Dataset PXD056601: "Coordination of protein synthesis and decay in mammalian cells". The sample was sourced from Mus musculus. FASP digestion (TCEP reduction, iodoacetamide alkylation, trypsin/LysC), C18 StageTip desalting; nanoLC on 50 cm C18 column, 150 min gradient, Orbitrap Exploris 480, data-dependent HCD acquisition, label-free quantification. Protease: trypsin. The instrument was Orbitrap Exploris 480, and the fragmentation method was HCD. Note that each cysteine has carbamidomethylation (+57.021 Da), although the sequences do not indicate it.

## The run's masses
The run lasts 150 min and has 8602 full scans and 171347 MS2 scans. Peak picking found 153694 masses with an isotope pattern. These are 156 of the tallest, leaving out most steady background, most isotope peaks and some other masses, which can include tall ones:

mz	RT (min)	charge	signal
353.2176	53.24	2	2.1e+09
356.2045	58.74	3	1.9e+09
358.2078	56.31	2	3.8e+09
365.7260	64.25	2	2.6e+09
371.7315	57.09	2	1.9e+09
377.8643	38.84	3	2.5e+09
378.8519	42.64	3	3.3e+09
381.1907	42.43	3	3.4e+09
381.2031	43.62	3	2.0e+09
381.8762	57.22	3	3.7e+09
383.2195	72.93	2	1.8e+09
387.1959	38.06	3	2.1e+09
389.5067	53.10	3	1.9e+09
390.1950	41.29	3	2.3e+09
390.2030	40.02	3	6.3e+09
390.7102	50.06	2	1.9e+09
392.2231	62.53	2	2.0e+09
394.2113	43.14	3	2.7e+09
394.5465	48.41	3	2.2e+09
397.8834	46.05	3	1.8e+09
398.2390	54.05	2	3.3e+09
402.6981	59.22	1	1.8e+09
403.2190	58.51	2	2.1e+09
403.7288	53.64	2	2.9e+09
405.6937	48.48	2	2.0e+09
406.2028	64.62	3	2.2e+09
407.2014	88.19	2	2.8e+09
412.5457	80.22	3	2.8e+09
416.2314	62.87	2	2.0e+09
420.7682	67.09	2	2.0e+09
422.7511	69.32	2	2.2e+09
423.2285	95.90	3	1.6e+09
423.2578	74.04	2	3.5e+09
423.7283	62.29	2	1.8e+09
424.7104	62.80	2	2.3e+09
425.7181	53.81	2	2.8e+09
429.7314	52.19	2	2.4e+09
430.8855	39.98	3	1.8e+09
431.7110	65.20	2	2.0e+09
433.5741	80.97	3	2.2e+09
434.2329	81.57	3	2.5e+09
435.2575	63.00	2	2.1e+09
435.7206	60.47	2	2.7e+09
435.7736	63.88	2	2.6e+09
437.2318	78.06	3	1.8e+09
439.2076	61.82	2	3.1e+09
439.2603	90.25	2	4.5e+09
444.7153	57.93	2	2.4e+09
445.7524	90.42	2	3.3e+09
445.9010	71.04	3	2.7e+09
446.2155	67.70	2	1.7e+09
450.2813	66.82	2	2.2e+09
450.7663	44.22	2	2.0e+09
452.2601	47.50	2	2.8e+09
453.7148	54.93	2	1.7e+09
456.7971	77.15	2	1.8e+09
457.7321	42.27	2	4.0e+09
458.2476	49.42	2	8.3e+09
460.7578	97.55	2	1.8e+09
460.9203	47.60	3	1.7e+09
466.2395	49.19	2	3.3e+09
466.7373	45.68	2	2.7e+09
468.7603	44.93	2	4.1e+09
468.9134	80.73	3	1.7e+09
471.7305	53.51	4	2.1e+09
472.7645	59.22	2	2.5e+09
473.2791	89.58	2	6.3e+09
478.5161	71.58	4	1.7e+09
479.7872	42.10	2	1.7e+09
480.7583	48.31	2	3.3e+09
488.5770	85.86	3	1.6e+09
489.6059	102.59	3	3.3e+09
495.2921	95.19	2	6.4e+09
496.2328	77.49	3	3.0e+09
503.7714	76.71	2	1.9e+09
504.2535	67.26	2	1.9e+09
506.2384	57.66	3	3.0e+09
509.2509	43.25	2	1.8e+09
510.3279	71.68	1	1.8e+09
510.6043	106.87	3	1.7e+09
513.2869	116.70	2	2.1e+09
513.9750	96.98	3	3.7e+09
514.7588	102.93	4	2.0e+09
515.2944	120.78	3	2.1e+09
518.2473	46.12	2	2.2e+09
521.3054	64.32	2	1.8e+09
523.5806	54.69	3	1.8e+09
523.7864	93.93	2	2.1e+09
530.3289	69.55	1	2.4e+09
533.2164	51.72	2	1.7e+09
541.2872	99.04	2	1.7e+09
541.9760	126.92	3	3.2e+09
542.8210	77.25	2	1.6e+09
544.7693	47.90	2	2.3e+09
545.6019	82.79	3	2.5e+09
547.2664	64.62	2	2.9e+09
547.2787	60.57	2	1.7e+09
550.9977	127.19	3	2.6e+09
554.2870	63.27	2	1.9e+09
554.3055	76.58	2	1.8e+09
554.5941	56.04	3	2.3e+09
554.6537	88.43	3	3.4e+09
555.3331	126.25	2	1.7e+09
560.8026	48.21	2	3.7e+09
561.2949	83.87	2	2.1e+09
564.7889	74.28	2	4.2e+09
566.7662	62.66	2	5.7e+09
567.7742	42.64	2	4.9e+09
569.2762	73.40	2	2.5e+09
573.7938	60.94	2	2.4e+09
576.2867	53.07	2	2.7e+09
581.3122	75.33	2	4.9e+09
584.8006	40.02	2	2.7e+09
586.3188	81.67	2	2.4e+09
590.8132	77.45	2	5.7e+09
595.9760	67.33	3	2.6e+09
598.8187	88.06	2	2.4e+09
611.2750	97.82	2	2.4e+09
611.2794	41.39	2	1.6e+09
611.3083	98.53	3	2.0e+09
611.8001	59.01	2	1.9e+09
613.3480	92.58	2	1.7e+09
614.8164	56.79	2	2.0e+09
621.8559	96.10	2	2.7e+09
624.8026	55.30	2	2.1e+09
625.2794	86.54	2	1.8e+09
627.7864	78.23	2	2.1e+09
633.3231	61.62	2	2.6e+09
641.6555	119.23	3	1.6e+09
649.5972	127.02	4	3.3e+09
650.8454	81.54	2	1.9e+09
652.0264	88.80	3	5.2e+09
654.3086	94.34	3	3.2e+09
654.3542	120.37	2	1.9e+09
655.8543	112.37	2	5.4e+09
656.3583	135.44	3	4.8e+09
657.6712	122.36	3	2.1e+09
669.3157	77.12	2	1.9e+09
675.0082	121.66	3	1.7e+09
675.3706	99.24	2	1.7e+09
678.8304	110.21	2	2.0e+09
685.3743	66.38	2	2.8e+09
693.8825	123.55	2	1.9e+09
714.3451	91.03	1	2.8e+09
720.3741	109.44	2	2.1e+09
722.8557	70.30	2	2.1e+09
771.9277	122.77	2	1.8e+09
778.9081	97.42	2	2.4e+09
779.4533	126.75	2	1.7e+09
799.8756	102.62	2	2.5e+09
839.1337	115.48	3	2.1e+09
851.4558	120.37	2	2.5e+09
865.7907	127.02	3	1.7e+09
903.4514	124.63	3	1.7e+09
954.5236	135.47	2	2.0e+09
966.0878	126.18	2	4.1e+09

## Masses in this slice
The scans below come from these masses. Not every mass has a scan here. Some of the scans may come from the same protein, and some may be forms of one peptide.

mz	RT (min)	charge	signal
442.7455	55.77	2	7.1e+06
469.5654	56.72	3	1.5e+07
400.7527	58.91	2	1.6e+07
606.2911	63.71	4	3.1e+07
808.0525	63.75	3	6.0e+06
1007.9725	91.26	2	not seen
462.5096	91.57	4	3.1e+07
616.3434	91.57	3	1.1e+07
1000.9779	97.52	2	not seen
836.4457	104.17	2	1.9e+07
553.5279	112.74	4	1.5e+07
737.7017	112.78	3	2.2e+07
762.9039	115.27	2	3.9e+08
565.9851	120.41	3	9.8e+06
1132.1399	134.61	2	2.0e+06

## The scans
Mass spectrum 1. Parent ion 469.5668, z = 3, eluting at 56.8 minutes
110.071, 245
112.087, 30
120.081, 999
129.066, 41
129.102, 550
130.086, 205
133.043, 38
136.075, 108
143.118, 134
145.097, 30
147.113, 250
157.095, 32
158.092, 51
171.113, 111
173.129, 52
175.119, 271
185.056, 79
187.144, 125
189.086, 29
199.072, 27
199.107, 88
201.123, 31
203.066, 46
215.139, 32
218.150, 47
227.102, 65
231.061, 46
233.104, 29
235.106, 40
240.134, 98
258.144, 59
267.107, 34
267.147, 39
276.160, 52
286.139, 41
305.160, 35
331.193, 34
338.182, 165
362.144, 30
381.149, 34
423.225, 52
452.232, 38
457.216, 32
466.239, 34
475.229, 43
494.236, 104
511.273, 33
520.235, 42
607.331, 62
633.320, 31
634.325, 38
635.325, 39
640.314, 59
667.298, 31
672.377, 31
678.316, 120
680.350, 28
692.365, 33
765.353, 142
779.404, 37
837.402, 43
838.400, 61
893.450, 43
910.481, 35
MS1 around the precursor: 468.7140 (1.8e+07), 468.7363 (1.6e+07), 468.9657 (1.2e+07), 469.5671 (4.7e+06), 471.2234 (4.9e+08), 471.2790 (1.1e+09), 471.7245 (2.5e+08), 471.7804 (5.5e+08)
Suggested sequence: VGLDEKSPQDYR
ID confidence: 99%
Ion assignments: 112.087 (imm(R-NH3)); 129.102 (a2); 136.075 (imm(Y)); 157.095 (b2); 158.092 (y1-NH3); 175.119 (y1); 286.139 (internal-GLD); 338.182 (y2); 678.316 (y5); 765.353 (y6); 893.450 (y7)

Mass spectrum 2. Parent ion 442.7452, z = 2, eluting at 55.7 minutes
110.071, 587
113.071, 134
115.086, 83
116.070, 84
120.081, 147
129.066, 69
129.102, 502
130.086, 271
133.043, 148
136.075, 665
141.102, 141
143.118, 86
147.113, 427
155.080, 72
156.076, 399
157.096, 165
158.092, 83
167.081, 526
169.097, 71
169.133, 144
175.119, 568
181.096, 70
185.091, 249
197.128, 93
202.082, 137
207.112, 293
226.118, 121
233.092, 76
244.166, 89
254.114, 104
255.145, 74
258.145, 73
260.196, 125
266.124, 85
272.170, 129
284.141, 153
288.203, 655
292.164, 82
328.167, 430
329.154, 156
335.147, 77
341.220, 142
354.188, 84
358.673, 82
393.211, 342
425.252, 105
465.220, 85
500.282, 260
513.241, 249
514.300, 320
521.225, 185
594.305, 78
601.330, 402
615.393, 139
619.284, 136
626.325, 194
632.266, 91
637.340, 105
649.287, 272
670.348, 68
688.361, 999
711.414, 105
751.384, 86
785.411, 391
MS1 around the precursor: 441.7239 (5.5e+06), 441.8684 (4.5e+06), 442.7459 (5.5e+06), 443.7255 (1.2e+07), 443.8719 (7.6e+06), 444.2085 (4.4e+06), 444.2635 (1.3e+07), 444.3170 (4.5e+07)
Suggested sequence: VPSSPLER
ID confidence: 99%
Ion assignments: 158.092 (y1-NH3); 169.133 (a2); 175.119 (y1); 197.128 (b2); 292.164 (y5-H2O^2+); 393.211 (y7^2+); 514.300 (y4); 601.330 (y5); 670.348 (y6-H2O); 688.361 (y6); 785.411 (y7)

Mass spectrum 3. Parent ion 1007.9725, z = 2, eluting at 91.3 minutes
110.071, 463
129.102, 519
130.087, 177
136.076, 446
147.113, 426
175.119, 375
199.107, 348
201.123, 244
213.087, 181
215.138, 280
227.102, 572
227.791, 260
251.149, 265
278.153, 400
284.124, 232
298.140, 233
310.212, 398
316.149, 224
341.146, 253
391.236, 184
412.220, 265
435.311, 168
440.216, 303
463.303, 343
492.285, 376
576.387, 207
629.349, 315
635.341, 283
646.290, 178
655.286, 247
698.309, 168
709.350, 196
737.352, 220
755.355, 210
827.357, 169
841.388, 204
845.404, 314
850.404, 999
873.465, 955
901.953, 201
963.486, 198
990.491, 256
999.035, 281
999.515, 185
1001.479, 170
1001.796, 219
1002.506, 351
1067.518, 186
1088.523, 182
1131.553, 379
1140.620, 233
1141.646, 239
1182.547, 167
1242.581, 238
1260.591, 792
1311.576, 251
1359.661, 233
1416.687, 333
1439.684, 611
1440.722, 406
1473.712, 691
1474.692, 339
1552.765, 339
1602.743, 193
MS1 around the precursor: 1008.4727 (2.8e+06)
Suggested sequence: LSDPEGGVEEEPFHTIMK
ID confidence: 99%
Ion assignments: 110.071 (imm(H)); 129.102 (y1-H2O); 130.087 (y1-NH3); 147.113 (y1); 199.107 (internal-PE-CO); 201.123 (b2); 213.087 (internal-DP); 215.138 (internal-TI); 227.102 (internal-PE); 278.153 (y2); 284.124 (internal-PEG); 298.140 (b3-H2O); 316.149 (b3); 341.146 (internal-PEGG); 391.236 (y3); 440.216 (internal-PEGGV); 492.285 (y4); 629.349 (y5); 737.352 (y13^2+); 755.355 (b8); 841.388 (y15-H2O^2+); 850.404 (y15^2+); 873.465 (y7); 1002.506 (y8); 1131.553 (y9); 1242.581 (y10-H2O); 1260.591 (y10); 1359.661 (y11); 1416.687 (y12); 1473.712 (y13); 1602.743 (y14)

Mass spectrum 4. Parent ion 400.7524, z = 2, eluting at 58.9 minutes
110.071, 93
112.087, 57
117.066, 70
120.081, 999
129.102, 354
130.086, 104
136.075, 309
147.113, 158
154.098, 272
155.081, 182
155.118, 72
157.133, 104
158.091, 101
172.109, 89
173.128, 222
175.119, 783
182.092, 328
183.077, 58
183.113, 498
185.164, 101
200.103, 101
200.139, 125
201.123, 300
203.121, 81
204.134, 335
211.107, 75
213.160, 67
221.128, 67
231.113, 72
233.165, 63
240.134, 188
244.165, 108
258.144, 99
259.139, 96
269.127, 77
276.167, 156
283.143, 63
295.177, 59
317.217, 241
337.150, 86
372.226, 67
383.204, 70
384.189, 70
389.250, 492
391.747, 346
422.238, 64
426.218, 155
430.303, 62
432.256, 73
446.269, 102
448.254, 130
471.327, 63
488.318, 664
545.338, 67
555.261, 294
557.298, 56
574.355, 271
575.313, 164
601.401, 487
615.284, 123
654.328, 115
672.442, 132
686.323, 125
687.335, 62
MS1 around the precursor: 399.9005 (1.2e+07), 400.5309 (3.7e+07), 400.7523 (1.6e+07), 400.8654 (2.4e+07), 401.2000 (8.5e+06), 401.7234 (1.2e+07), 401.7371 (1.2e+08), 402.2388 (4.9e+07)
Suggested sequence: QAIVLTR
ID confidence: 99%
Ion assignments: 112.087 (imm(R-NH3)); 158.091 (y1-NH3); 172.109 (a2); 175.119 (y1); 182.092 (b2-H2O); 183.077 (b2-NH3); 200.103 (b2); 259.139 (y2-NH3); 276.167 (y2); 295.177 (b3-H2O); 372.226 (y3-NH3); 389.250 (y3); 391.747 (precursor-H2O^2+); 488.318 (y4); 601.401 (y5); 672.442 (y6)

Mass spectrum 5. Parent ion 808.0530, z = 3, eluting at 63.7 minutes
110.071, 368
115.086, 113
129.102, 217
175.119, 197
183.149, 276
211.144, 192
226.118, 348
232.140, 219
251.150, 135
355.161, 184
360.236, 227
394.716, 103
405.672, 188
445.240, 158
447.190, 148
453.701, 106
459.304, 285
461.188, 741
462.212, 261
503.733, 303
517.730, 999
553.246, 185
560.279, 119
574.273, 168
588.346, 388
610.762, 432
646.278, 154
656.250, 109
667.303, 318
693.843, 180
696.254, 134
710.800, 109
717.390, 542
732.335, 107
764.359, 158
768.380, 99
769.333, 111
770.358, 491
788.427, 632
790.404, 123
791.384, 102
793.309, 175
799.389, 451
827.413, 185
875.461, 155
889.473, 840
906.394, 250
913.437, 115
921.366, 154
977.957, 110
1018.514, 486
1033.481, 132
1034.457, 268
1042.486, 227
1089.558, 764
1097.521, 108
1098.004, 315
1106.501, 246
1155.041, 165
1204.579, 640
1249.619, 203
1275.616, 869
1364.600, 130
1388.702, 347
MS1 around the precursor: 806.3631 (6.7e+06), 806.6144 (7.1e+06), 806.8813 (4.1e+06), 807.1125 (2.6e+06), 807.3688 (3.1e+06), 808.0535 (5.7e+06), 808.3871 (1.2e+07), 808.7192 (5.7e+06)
Suggested sequence: LPQEEGDHQIADAETAEEVKGR
ID confidence: 99%
Ion assignments: 110.071 (imm(H)); 175.119 (y1); 183.149 (a2); 211.144 (b2); 226.118 (internal-PQ); 232.140 (y2); 355.161 (internal-PQE); 360.236 (y3); 394.716 (y7^2+); 445.240 (y8^2+); 453.701 (b8^2+); 459.304 (y4); 517.730 (b9^2+); 574.273 (b10^2+); 588.346 (y5); 656.250 (internal-PQEEGD); 667.303 (b12^2+); 717.390 (y6); 769.333 (b7); 770.358 (y21^3+); 788.427 (y7); 827.413 (y15^2+); 889.473 (y8); 906.394 (b8); 913.437 (y17^2+); 977.957 (y18^2+); 1018.514 (y9); 1033.481 (y19-H2O^2+); 1034.457 (b9); 1042.486 (y19^2+); 1089.558 (y10); 1098.004 (y20-NH3^2+); 1106.501 (y20^2+); 1155.041 (y21^2+); 1204.579 (y11); 1275.616 (y12); 1388.702 (y13)

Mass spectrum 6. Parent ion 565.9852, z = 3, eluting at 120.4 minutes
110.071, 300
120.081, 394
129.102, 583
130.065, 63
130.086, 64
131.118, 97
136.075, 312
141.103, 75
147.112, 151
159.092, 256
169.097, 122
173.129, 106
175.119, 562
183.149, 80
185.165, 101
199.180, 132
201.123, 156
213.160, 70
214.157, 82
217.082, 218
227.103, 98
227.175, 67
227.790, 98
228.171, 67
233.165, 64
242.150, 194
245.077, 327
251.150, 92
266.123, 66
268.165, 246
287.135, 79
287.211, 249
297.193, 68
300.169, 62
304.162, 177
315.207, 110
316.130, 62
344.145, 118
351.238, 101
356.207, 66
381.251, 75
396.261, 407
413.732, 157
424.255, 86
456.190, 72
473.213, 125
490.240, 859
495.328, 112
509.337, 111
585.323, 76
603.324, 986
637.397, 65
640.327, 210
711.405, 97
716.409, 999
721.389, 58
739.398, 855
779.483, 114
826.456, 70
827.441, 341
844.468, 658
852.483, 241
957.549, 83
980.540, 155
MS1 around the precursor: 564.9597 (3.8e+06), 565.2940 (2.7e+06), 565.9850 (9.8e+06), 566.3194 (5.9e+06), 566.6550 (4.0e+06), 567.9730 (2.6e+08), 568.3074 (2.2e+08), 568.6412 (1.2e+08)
Suggested sequence: DEVKPAVIQLLWER
ID confidence: 99%
Ion assignments: 141.103 (internal-PA-CO); 159.092 (imm(W)); 169.097 (internal-PA); 175.119 (y1); 185.165 (internal-VI-CO); 199.180 (internal-LL-CO); 213.160 (internal-VI); 214.157 (internal-IQ-CO); 217.082 (a2); 227.175 (internal-LL); 228.171 (internal-VK); 242.150 (internal-IQ); 245.077 (b2); 268.165 (internal-PAV); 287.135 (y2-NH3); 297.193 (internal-KPA); 300.169 (internal-LW); 304.162 (y2); 316.130 (internal-WE); 344.145 (b3); 381.251 (internal-PAVI); 396.261 (internal-VKPA); 413.732 (y6-H2O^2+); 473.213 (y3-NH3); 490.240 (y3); 603.324 (y4); 640.327 (b6); 711.405 (a7); 716.409 (y5); 721.389 (b7-H2O); 739.398 (b7); 826.456 (y6-H2O); 827.441 (y6-NH3); 844.468 (y6); 852.483 (b8); 957.549 (y7); 980.540 (b9)

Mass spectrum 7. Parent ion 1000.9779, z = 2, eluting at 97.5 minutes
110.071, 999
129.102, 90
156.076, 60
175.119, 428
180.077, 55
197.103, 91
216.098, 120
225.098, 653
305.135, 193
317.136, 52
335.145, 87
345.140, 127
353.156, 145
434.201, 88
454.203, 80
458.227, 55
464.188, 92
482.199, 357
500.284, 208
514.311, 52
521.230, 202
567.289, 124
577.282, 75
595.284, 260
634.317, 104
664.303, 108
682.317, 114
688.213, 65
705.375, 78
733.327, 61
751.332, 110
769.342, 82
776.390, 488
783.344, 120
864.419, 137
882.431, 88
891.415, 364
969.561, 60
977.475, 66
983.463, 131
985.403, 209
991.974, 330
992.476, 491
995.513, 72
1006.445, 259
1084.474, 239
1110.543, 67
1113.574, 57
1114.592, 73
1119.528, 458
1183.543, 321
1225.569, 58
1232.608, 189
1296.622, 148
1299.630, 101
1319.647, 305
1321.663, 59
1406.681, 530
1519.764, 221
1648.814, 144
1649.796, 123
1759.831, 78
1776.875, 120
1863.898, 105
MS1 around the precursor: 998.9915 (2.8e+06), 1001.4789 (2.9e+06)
Suggested sequence: HSQELSSILDDAALSGSDR
ID confidence: 99%
Ion assignments: 110.071 (imm(H)); 175.119 (y1); 197.103 (a2); 216.098 (internal-SQ); 225.098 (b2); 335.145 (b3-H2O); 345.140 (internal-SQE); 353.156 (b3); 434.201 (y4); 454.203 (a4); 458.227 (internal-SQEL); 464.188 (b4-H2O); 482.199 (b4); 521.230 (y5); 567.289 (a5); 577.282 (b5-H2O); 595.284 (b5); 634.317 (y6); 664.303 (b6-H2O); 682.317 (b6); 751.332 (b7-H2O); 769.342 (b7); 776.390 (y8); 864.419 (b8-H2O); 882.431 (b8); 891.415 (y9); 991.974 (precursor-H2O^2+); 992.476 (precursor-NH3^2+); 995.513 (b9); 1006.445 (y10); 1110.543 (b10); 1119.528 (y11); 1225.569 (b11); 1232.608 (y12); 1296.622 (b12); 1319.647 (y13); 1406.681 (y14); 1519.764 (y15); 1648.814 (y16); 1759.831 (y17-NH3); 1776.875 (y17); 1863.898 (y18)

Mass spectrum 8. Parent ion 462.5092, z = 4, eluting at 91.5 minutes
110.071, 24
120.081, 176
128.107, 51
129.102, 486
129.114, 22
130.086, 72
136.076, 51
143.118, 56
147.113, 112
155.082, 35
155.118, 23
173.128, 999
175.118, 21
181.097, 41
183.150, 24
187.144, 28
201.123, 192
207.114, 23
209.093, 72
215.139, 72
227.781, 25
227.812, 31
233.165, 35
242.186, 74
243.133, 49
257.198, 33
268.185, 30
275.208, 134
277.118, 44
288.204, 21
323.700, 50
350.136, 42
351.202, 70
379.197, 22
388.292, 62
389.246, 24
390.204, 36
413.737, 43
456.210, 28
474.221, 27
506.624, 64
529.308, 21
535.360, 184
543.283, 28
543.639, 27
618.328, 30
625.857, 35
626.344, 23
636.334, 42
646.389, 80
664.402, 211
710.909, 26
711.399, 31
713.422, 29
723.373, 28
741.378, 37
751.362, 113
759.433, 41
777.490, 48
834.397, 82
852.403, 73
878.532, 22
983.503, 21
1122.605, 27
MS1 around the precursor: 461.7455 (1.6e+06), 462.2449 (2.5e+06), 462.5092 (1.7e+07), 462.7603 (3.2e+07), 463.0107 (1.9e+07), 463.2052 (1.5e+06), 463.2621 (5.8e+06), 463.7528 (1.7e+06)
Suggested sequence: SIEPGLKEDTLEFLKK
ID confidence: 99%
Ion assignments: 120.081 (imm(F)); 129.102 (y1-H2O); 130.086 (y1-NH3); 147.113 (y1); 155.082 (internal-PG); 173.128 (a2); 187.144 (internal-TL-CO); 201.123 (b2); 215.139 (internal-TL); 242.186 (internal-LK); 243.133 (internal-IE); 257.198 (y2-H2O); 268.185 (y4^2+); 275.208 (y2); 277.118 (internal-EF); 323.700 (y5-H2O^2+); 388.292 (y3); 389.246 (y6^2+); 390.204 (internal-LEF); 474.221 (internal-KEDT); 506.624 (y13^3+); 535.360 (y4); 625.857 (y10^2+); 646.389 (y5-H2O); 664.402 (y5); 710.909 (y12^2+); 759.433 (y13^2+); 777.490 (y6); 878.532 (y7); 1122.605 (y9)

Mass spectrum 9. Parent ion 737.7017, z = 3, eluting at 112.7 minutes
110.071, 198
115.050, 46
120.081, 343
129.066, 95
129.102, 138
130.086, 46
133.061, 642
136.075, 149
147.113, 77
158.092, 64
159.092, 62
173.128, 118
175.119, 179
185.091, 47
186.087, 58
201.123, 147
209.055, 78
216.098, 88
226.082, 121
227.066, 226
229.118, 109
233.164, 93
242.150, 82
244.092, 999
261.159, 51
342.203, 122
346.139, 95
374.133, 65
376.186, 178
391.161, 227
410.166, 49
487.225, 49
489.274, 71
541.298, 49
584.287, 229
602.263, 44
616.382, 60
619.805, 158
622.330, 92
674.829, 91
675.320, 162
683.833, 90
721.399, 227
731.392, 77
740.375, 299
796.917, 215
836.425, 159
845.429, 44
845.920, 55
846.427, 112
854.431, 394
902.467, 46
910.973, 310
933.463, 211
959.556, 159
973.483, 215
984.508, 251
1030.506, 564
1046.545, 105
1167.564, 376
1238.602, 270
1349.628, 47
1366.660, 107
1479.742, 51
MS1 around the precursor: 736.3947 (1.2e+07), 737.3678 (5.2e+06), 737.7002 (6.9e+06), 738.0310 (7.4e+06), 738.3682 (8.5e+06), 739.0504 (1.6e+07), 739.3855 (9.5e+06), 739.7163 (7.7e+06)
Suggested sequence: DQFLDILQAHGHDVNSFVR
ID confidence: 99%
Ion assignments: 110.071 (imm(H)); 120.081 (imm(F)); 158.092 (y1-NH3); 175.119 (y1); 201.123 (internal-LD-CO); 216.098 (a2); 226.082 (b2-H2O); 227.066 (b2-NH3); 229.118 (internal-LD); 233.164 (internal-FL-CO); 242.150 (internal-LQ); 244.092 (b2); 261.159 (internal-FL); 342.203 (internal-LDI); 374.133 (b3-NH3); 376.186 (internal-FLD); 391.161 (b3); 489.274 (internal-FLDI); 584.287 (y10^2+); 619.805 (b11^2+); 622.330 (y5); 674.829 (y12-H2O^2+); 675.320 (y12-NH3^2+); 683.833 (y12^2+); 721.399 (y6); 740.375 (y13^2+); 796.917 (y14^2+); 836.425 (y7); 845.920 (y15-NH3^2+); 854.431 (y15^2+); 902.467 (y16-NH3^2+); 910.973 (y16^2+); 984.508 (y17^2+); 1030.506 (y9); 1167.564 (y10); 1349.628 (y12-NH3); 1366.660 (y12); 1479.742 (y13)

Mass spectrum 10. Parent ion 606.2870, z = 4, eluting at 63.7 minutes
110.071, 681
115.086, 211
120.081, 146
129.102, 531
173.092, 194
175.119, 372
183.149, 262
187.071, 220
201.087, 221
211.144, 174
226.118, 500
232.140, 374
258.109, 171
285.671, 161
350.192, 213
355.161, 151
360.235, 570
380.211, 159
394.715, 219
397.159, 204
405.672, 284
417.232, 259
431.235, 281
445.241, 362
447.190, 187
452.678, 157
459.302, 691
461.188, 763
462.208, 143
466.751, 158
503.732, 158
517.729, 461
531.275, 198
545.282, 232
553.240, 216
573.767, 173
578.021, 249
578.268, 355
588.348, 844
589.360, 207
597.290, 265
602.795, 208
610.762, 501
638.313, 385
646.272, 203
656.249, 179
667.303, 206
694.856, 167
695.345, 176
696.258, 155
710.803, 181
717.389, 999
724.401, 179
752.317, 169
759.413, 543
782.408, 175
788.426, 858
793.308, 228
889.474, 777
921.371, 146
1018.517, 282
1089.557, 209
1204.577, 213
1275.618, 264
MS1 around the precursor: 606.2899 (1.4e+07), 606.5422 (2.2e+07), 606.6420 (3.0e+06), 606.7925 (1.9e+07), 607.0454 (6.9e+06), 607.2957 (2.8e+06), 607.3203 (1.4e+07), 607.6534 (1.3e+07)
Same neutral mass as scan 5, at another charge and at about the same time. Shared peaks include that scan's y7, y7^2+, y8, y8^2+, y9, y10, y11 and y12.
Suggested sequence: LPQEEGDHQIADAETAEEVKGR
ID confidence: 90%
Ion assignments: 110.071 (imm(H)); 173.092 (internal-TA); 175.119 (y1); 183.149 (a2); 187.071 (internal-EG); 201.087 (internal-AE); 211.144 (b2); 226.118 (internal-PQ); 232.140 (y2); 258.109 (internal-QE); 285.671 (y5-H2O^2+); 350.192 (y6-H2O^2+); 355.161 (internal-PQE); 360.235 (y3); 394.715 (y7^2+); 445.241 (y8^2+); 459.302 (y4); 517.729 (b9^2+); 545.282 (y10^2+); 578.021 (y21^4+); 578.268 (y21^4+ isotope); 588.348 (y5); 597.290 (b5); 602.795 (y11^2+); 638.313 (y12^2+); 656.249 (internal-PQEEGD); 667.303 (b12^2+); 694.856 (y13^2+); 717.389 (y6); 752.317 (b7-NH3); 788.426 (y7); 889.474 (y8); 1018.517 (y9); 1089.557 (y10); 1204.577 (y11); 1275.618 (y12)

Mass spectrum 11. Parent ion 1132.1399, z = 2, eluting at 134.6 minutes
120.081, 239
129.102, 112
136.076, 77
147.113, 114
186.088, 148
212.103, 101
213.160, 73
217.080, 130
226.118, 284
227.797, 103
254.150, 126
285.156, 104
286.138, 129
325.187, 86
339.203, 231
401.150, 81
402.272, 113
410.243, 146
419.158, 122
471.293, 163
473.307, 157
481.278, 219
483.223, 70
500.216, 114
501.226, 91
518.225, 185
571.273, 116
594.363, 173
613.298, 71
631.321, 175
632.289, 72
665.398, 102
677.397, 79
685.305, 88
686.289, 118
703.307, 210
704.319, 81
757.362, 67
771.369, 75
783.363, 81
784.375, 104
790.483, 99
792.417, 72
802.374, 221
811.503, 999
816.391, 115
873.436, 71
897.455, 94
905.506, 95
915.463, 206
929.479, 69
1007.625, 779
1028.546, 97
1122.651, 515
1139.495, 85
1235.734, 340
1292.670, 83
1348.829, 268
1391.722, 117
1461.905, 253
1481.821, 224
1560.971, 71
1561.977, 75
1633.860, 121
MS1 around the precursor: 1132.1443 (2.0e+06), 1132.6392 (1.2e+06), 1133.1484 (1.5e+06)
Suggested sequence: GQVSEMAVLLIDPVPQIAALAK
ID confidence: 99%
Ion assignments: 129.102 (y1-H2O); 147.113 (y1); 186.088 (b2); 213.160 (internal-VL); 217.080 (internal-SE); 226.118 (internal-PQ); 285.156 (b3); 325.187 (internal-VPQ); 339.203 (internal-PQI); 402.272 (y4); 410.243 (internal-PQIA); 419.158 (internal-SEMA); 473.307 (y5); 481.278 (internal-PQIAA); 483.223 (b5-H2O); 501.226 (b5); 594.363 (internal-PQIAAL); 685.305 (b7-H2O); 686.289 (b7-NH3); 703.307 (b7); 784.375 (b8-H2O); 802.374 (b8); 811.503 (y8); 897.455 (b9-H2O); 915.463 (b9); 1007.625 (y10); 1028.546 (b10); 1122.651 (y11); 1235.734 (y12); 1348.829 (y13); 1461.905 (y14); 1560.971 (y15); 1561.977 (y15 isotope)

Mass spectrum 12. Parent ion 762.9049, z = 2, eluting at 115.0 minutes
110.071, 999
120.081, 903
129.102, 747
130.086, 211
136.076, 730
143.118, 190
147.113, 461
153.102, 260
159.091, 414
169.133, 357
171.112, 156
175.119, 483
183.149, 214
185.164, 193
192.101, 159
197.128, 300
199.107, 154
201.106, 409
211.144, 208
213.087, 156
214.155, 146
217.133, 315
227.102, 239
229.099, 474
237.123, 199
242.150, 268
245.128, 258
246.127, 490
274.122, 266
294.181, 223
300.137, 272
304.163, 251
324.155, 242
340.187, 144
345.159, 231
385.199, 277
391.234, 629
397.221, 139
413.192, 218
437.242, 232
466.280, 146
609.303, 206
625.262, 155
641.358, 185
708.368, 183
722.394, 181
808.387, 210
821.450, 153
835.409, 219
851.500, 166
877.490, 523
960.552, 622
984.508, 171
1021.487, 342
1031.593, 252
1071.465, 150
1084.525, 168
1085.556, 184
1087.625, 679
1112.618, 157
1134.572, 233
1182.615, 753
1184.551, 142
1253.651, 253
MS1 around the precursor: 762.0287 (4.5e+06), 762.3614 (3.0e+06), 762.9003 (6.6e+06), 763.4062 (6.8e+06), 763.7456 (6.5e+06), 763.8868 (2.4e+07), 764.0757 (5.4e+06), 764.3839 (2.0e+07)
Suggested sequence: GFAHPDPLWIPFK
ID confidence: 99%
Ion assignments: 110.071 (imm(H)); 120.081 (imm(F)); 129.102 (y1-H2O); 130.086 (y1-NH3); 147.113 (y1); 159.091 (imm(W)); 294.181 (y2); 385.199 (a4); 391.234 (y3); 397.221 (internal-PLW); 413.192 (b4); 609.303 (internal-PDPLW); 835.409 (b8); 1021.487 (b9); 1112.618 (y9); 1134.572 (b10)
Likely interfering peptide: CLAPTYLGEFSLR/2 at m/z 763.88, with 175.119 (y1); 274.122 (b2); 345.159 (b3); 708.368 (y6); 821.450 (y7); 984.508 (y8); 1085.556 (y9); 1182.615 (y10); 1253.651 (y11)

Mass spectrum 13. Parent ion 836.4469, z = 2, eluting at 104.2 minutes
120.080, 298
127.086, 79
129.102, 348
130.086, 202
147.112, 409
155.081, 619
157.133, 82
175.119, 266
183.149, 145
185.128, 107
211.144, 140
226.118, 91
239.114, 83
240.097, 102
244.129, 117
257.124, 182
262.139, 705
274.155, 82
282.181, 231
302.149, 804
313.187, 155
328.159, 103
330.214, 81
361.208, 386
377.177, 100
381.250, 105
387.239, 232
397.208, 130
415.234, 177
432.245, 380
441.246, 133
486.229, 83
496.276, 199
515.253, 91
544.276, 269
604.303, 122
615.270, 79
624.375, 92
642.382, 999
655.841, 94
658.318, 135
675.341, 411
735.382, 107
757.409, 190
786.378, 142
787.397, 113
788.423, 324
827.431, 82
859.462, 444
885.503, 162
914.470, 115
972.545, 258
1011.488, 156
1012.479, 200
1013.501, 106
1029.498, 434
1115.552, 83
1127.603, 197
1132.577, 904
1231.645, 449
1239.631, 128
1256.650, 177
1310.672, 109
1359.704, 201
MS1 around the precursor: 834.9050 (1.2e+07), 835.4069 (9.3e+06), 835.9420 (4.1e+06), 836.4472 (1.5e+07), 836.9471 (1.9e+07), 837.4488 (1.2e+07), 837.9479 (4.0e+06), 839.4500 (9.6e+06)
Suggested sequence: LAQQVCLAIANISDR
ID confidence: 99%
Ion assignments: 157.133 (a2); 175.119 (y1); 185.128 (b2); 313.187 (b3); 328.159 (internal-AQQ); 377.177 (y3); 441.246 (b4); 604.303 (y5); 658.318 (y6-NH3); 675.341 (y6); 735.382 (y13-H2O^2+); 788.423 (y7); 859.462 (y8); 972.545 (y9); 1115.552 (y10-NH3); 1132.577 (y10); 1231.645 (y11); 1359.704 (y12)

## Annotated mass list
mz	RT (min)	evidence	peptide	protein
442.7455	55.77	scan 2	VPSSPLER	Ncapd2
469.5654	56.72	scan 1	VGLDEKSPQDYR	Ncapd2
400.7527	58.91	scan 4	QAIVLTR	Ncapd2
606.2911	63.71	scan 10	LPQEEGDHQIADAETAEEVKGR	Ncapd2
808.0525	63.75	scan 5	LPQEEGDHQIADAETAEEVKGR	Ncapd2
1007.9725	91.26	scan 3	LSDPEGGVEEEPFHTIMK	Ncapd2
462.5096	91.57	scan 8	SIEPGLKEDTLEFLKK	Ncapd2
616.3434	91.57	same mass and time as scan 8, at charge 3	SIEPGLKEDTLEFLKK	Ncapd2
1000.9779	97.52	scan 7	HSQELSSILDDAALSGSDR	Ncapd2
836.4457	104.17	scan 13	LAQQVCLAIANISDR	Ncapd2
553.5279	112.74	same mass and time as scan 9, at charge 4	DQFLDILQAHGHDVNSFVR	Ncapd2
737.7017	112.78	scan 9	DQFLDILQAHGHDVNSFVR	Ncapd2
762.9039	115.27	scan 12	GFAHPDPLWIPFK	Ncapd2
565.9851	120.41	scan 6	DEVKPAVIQLLWER	Ncapd2
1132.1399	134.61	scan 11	GQVSEMAVLLIDPVPQIAALAK	Ncapd2

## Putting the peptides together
- Scans 1, 2, 3, 4, 5, 6, 7, 8, 9, 10, 11, 12 and 13: 12 peptides of Condensin complex subunit 1 (Ncapd2, Q8K2Z4). These scans cover residues 72-87, 92-110, 363-381, 496-517, 529-535, 736-749, 754-761, 789-815, 846-858, 1119-1140 and 1164-1181 of its 1392 residues.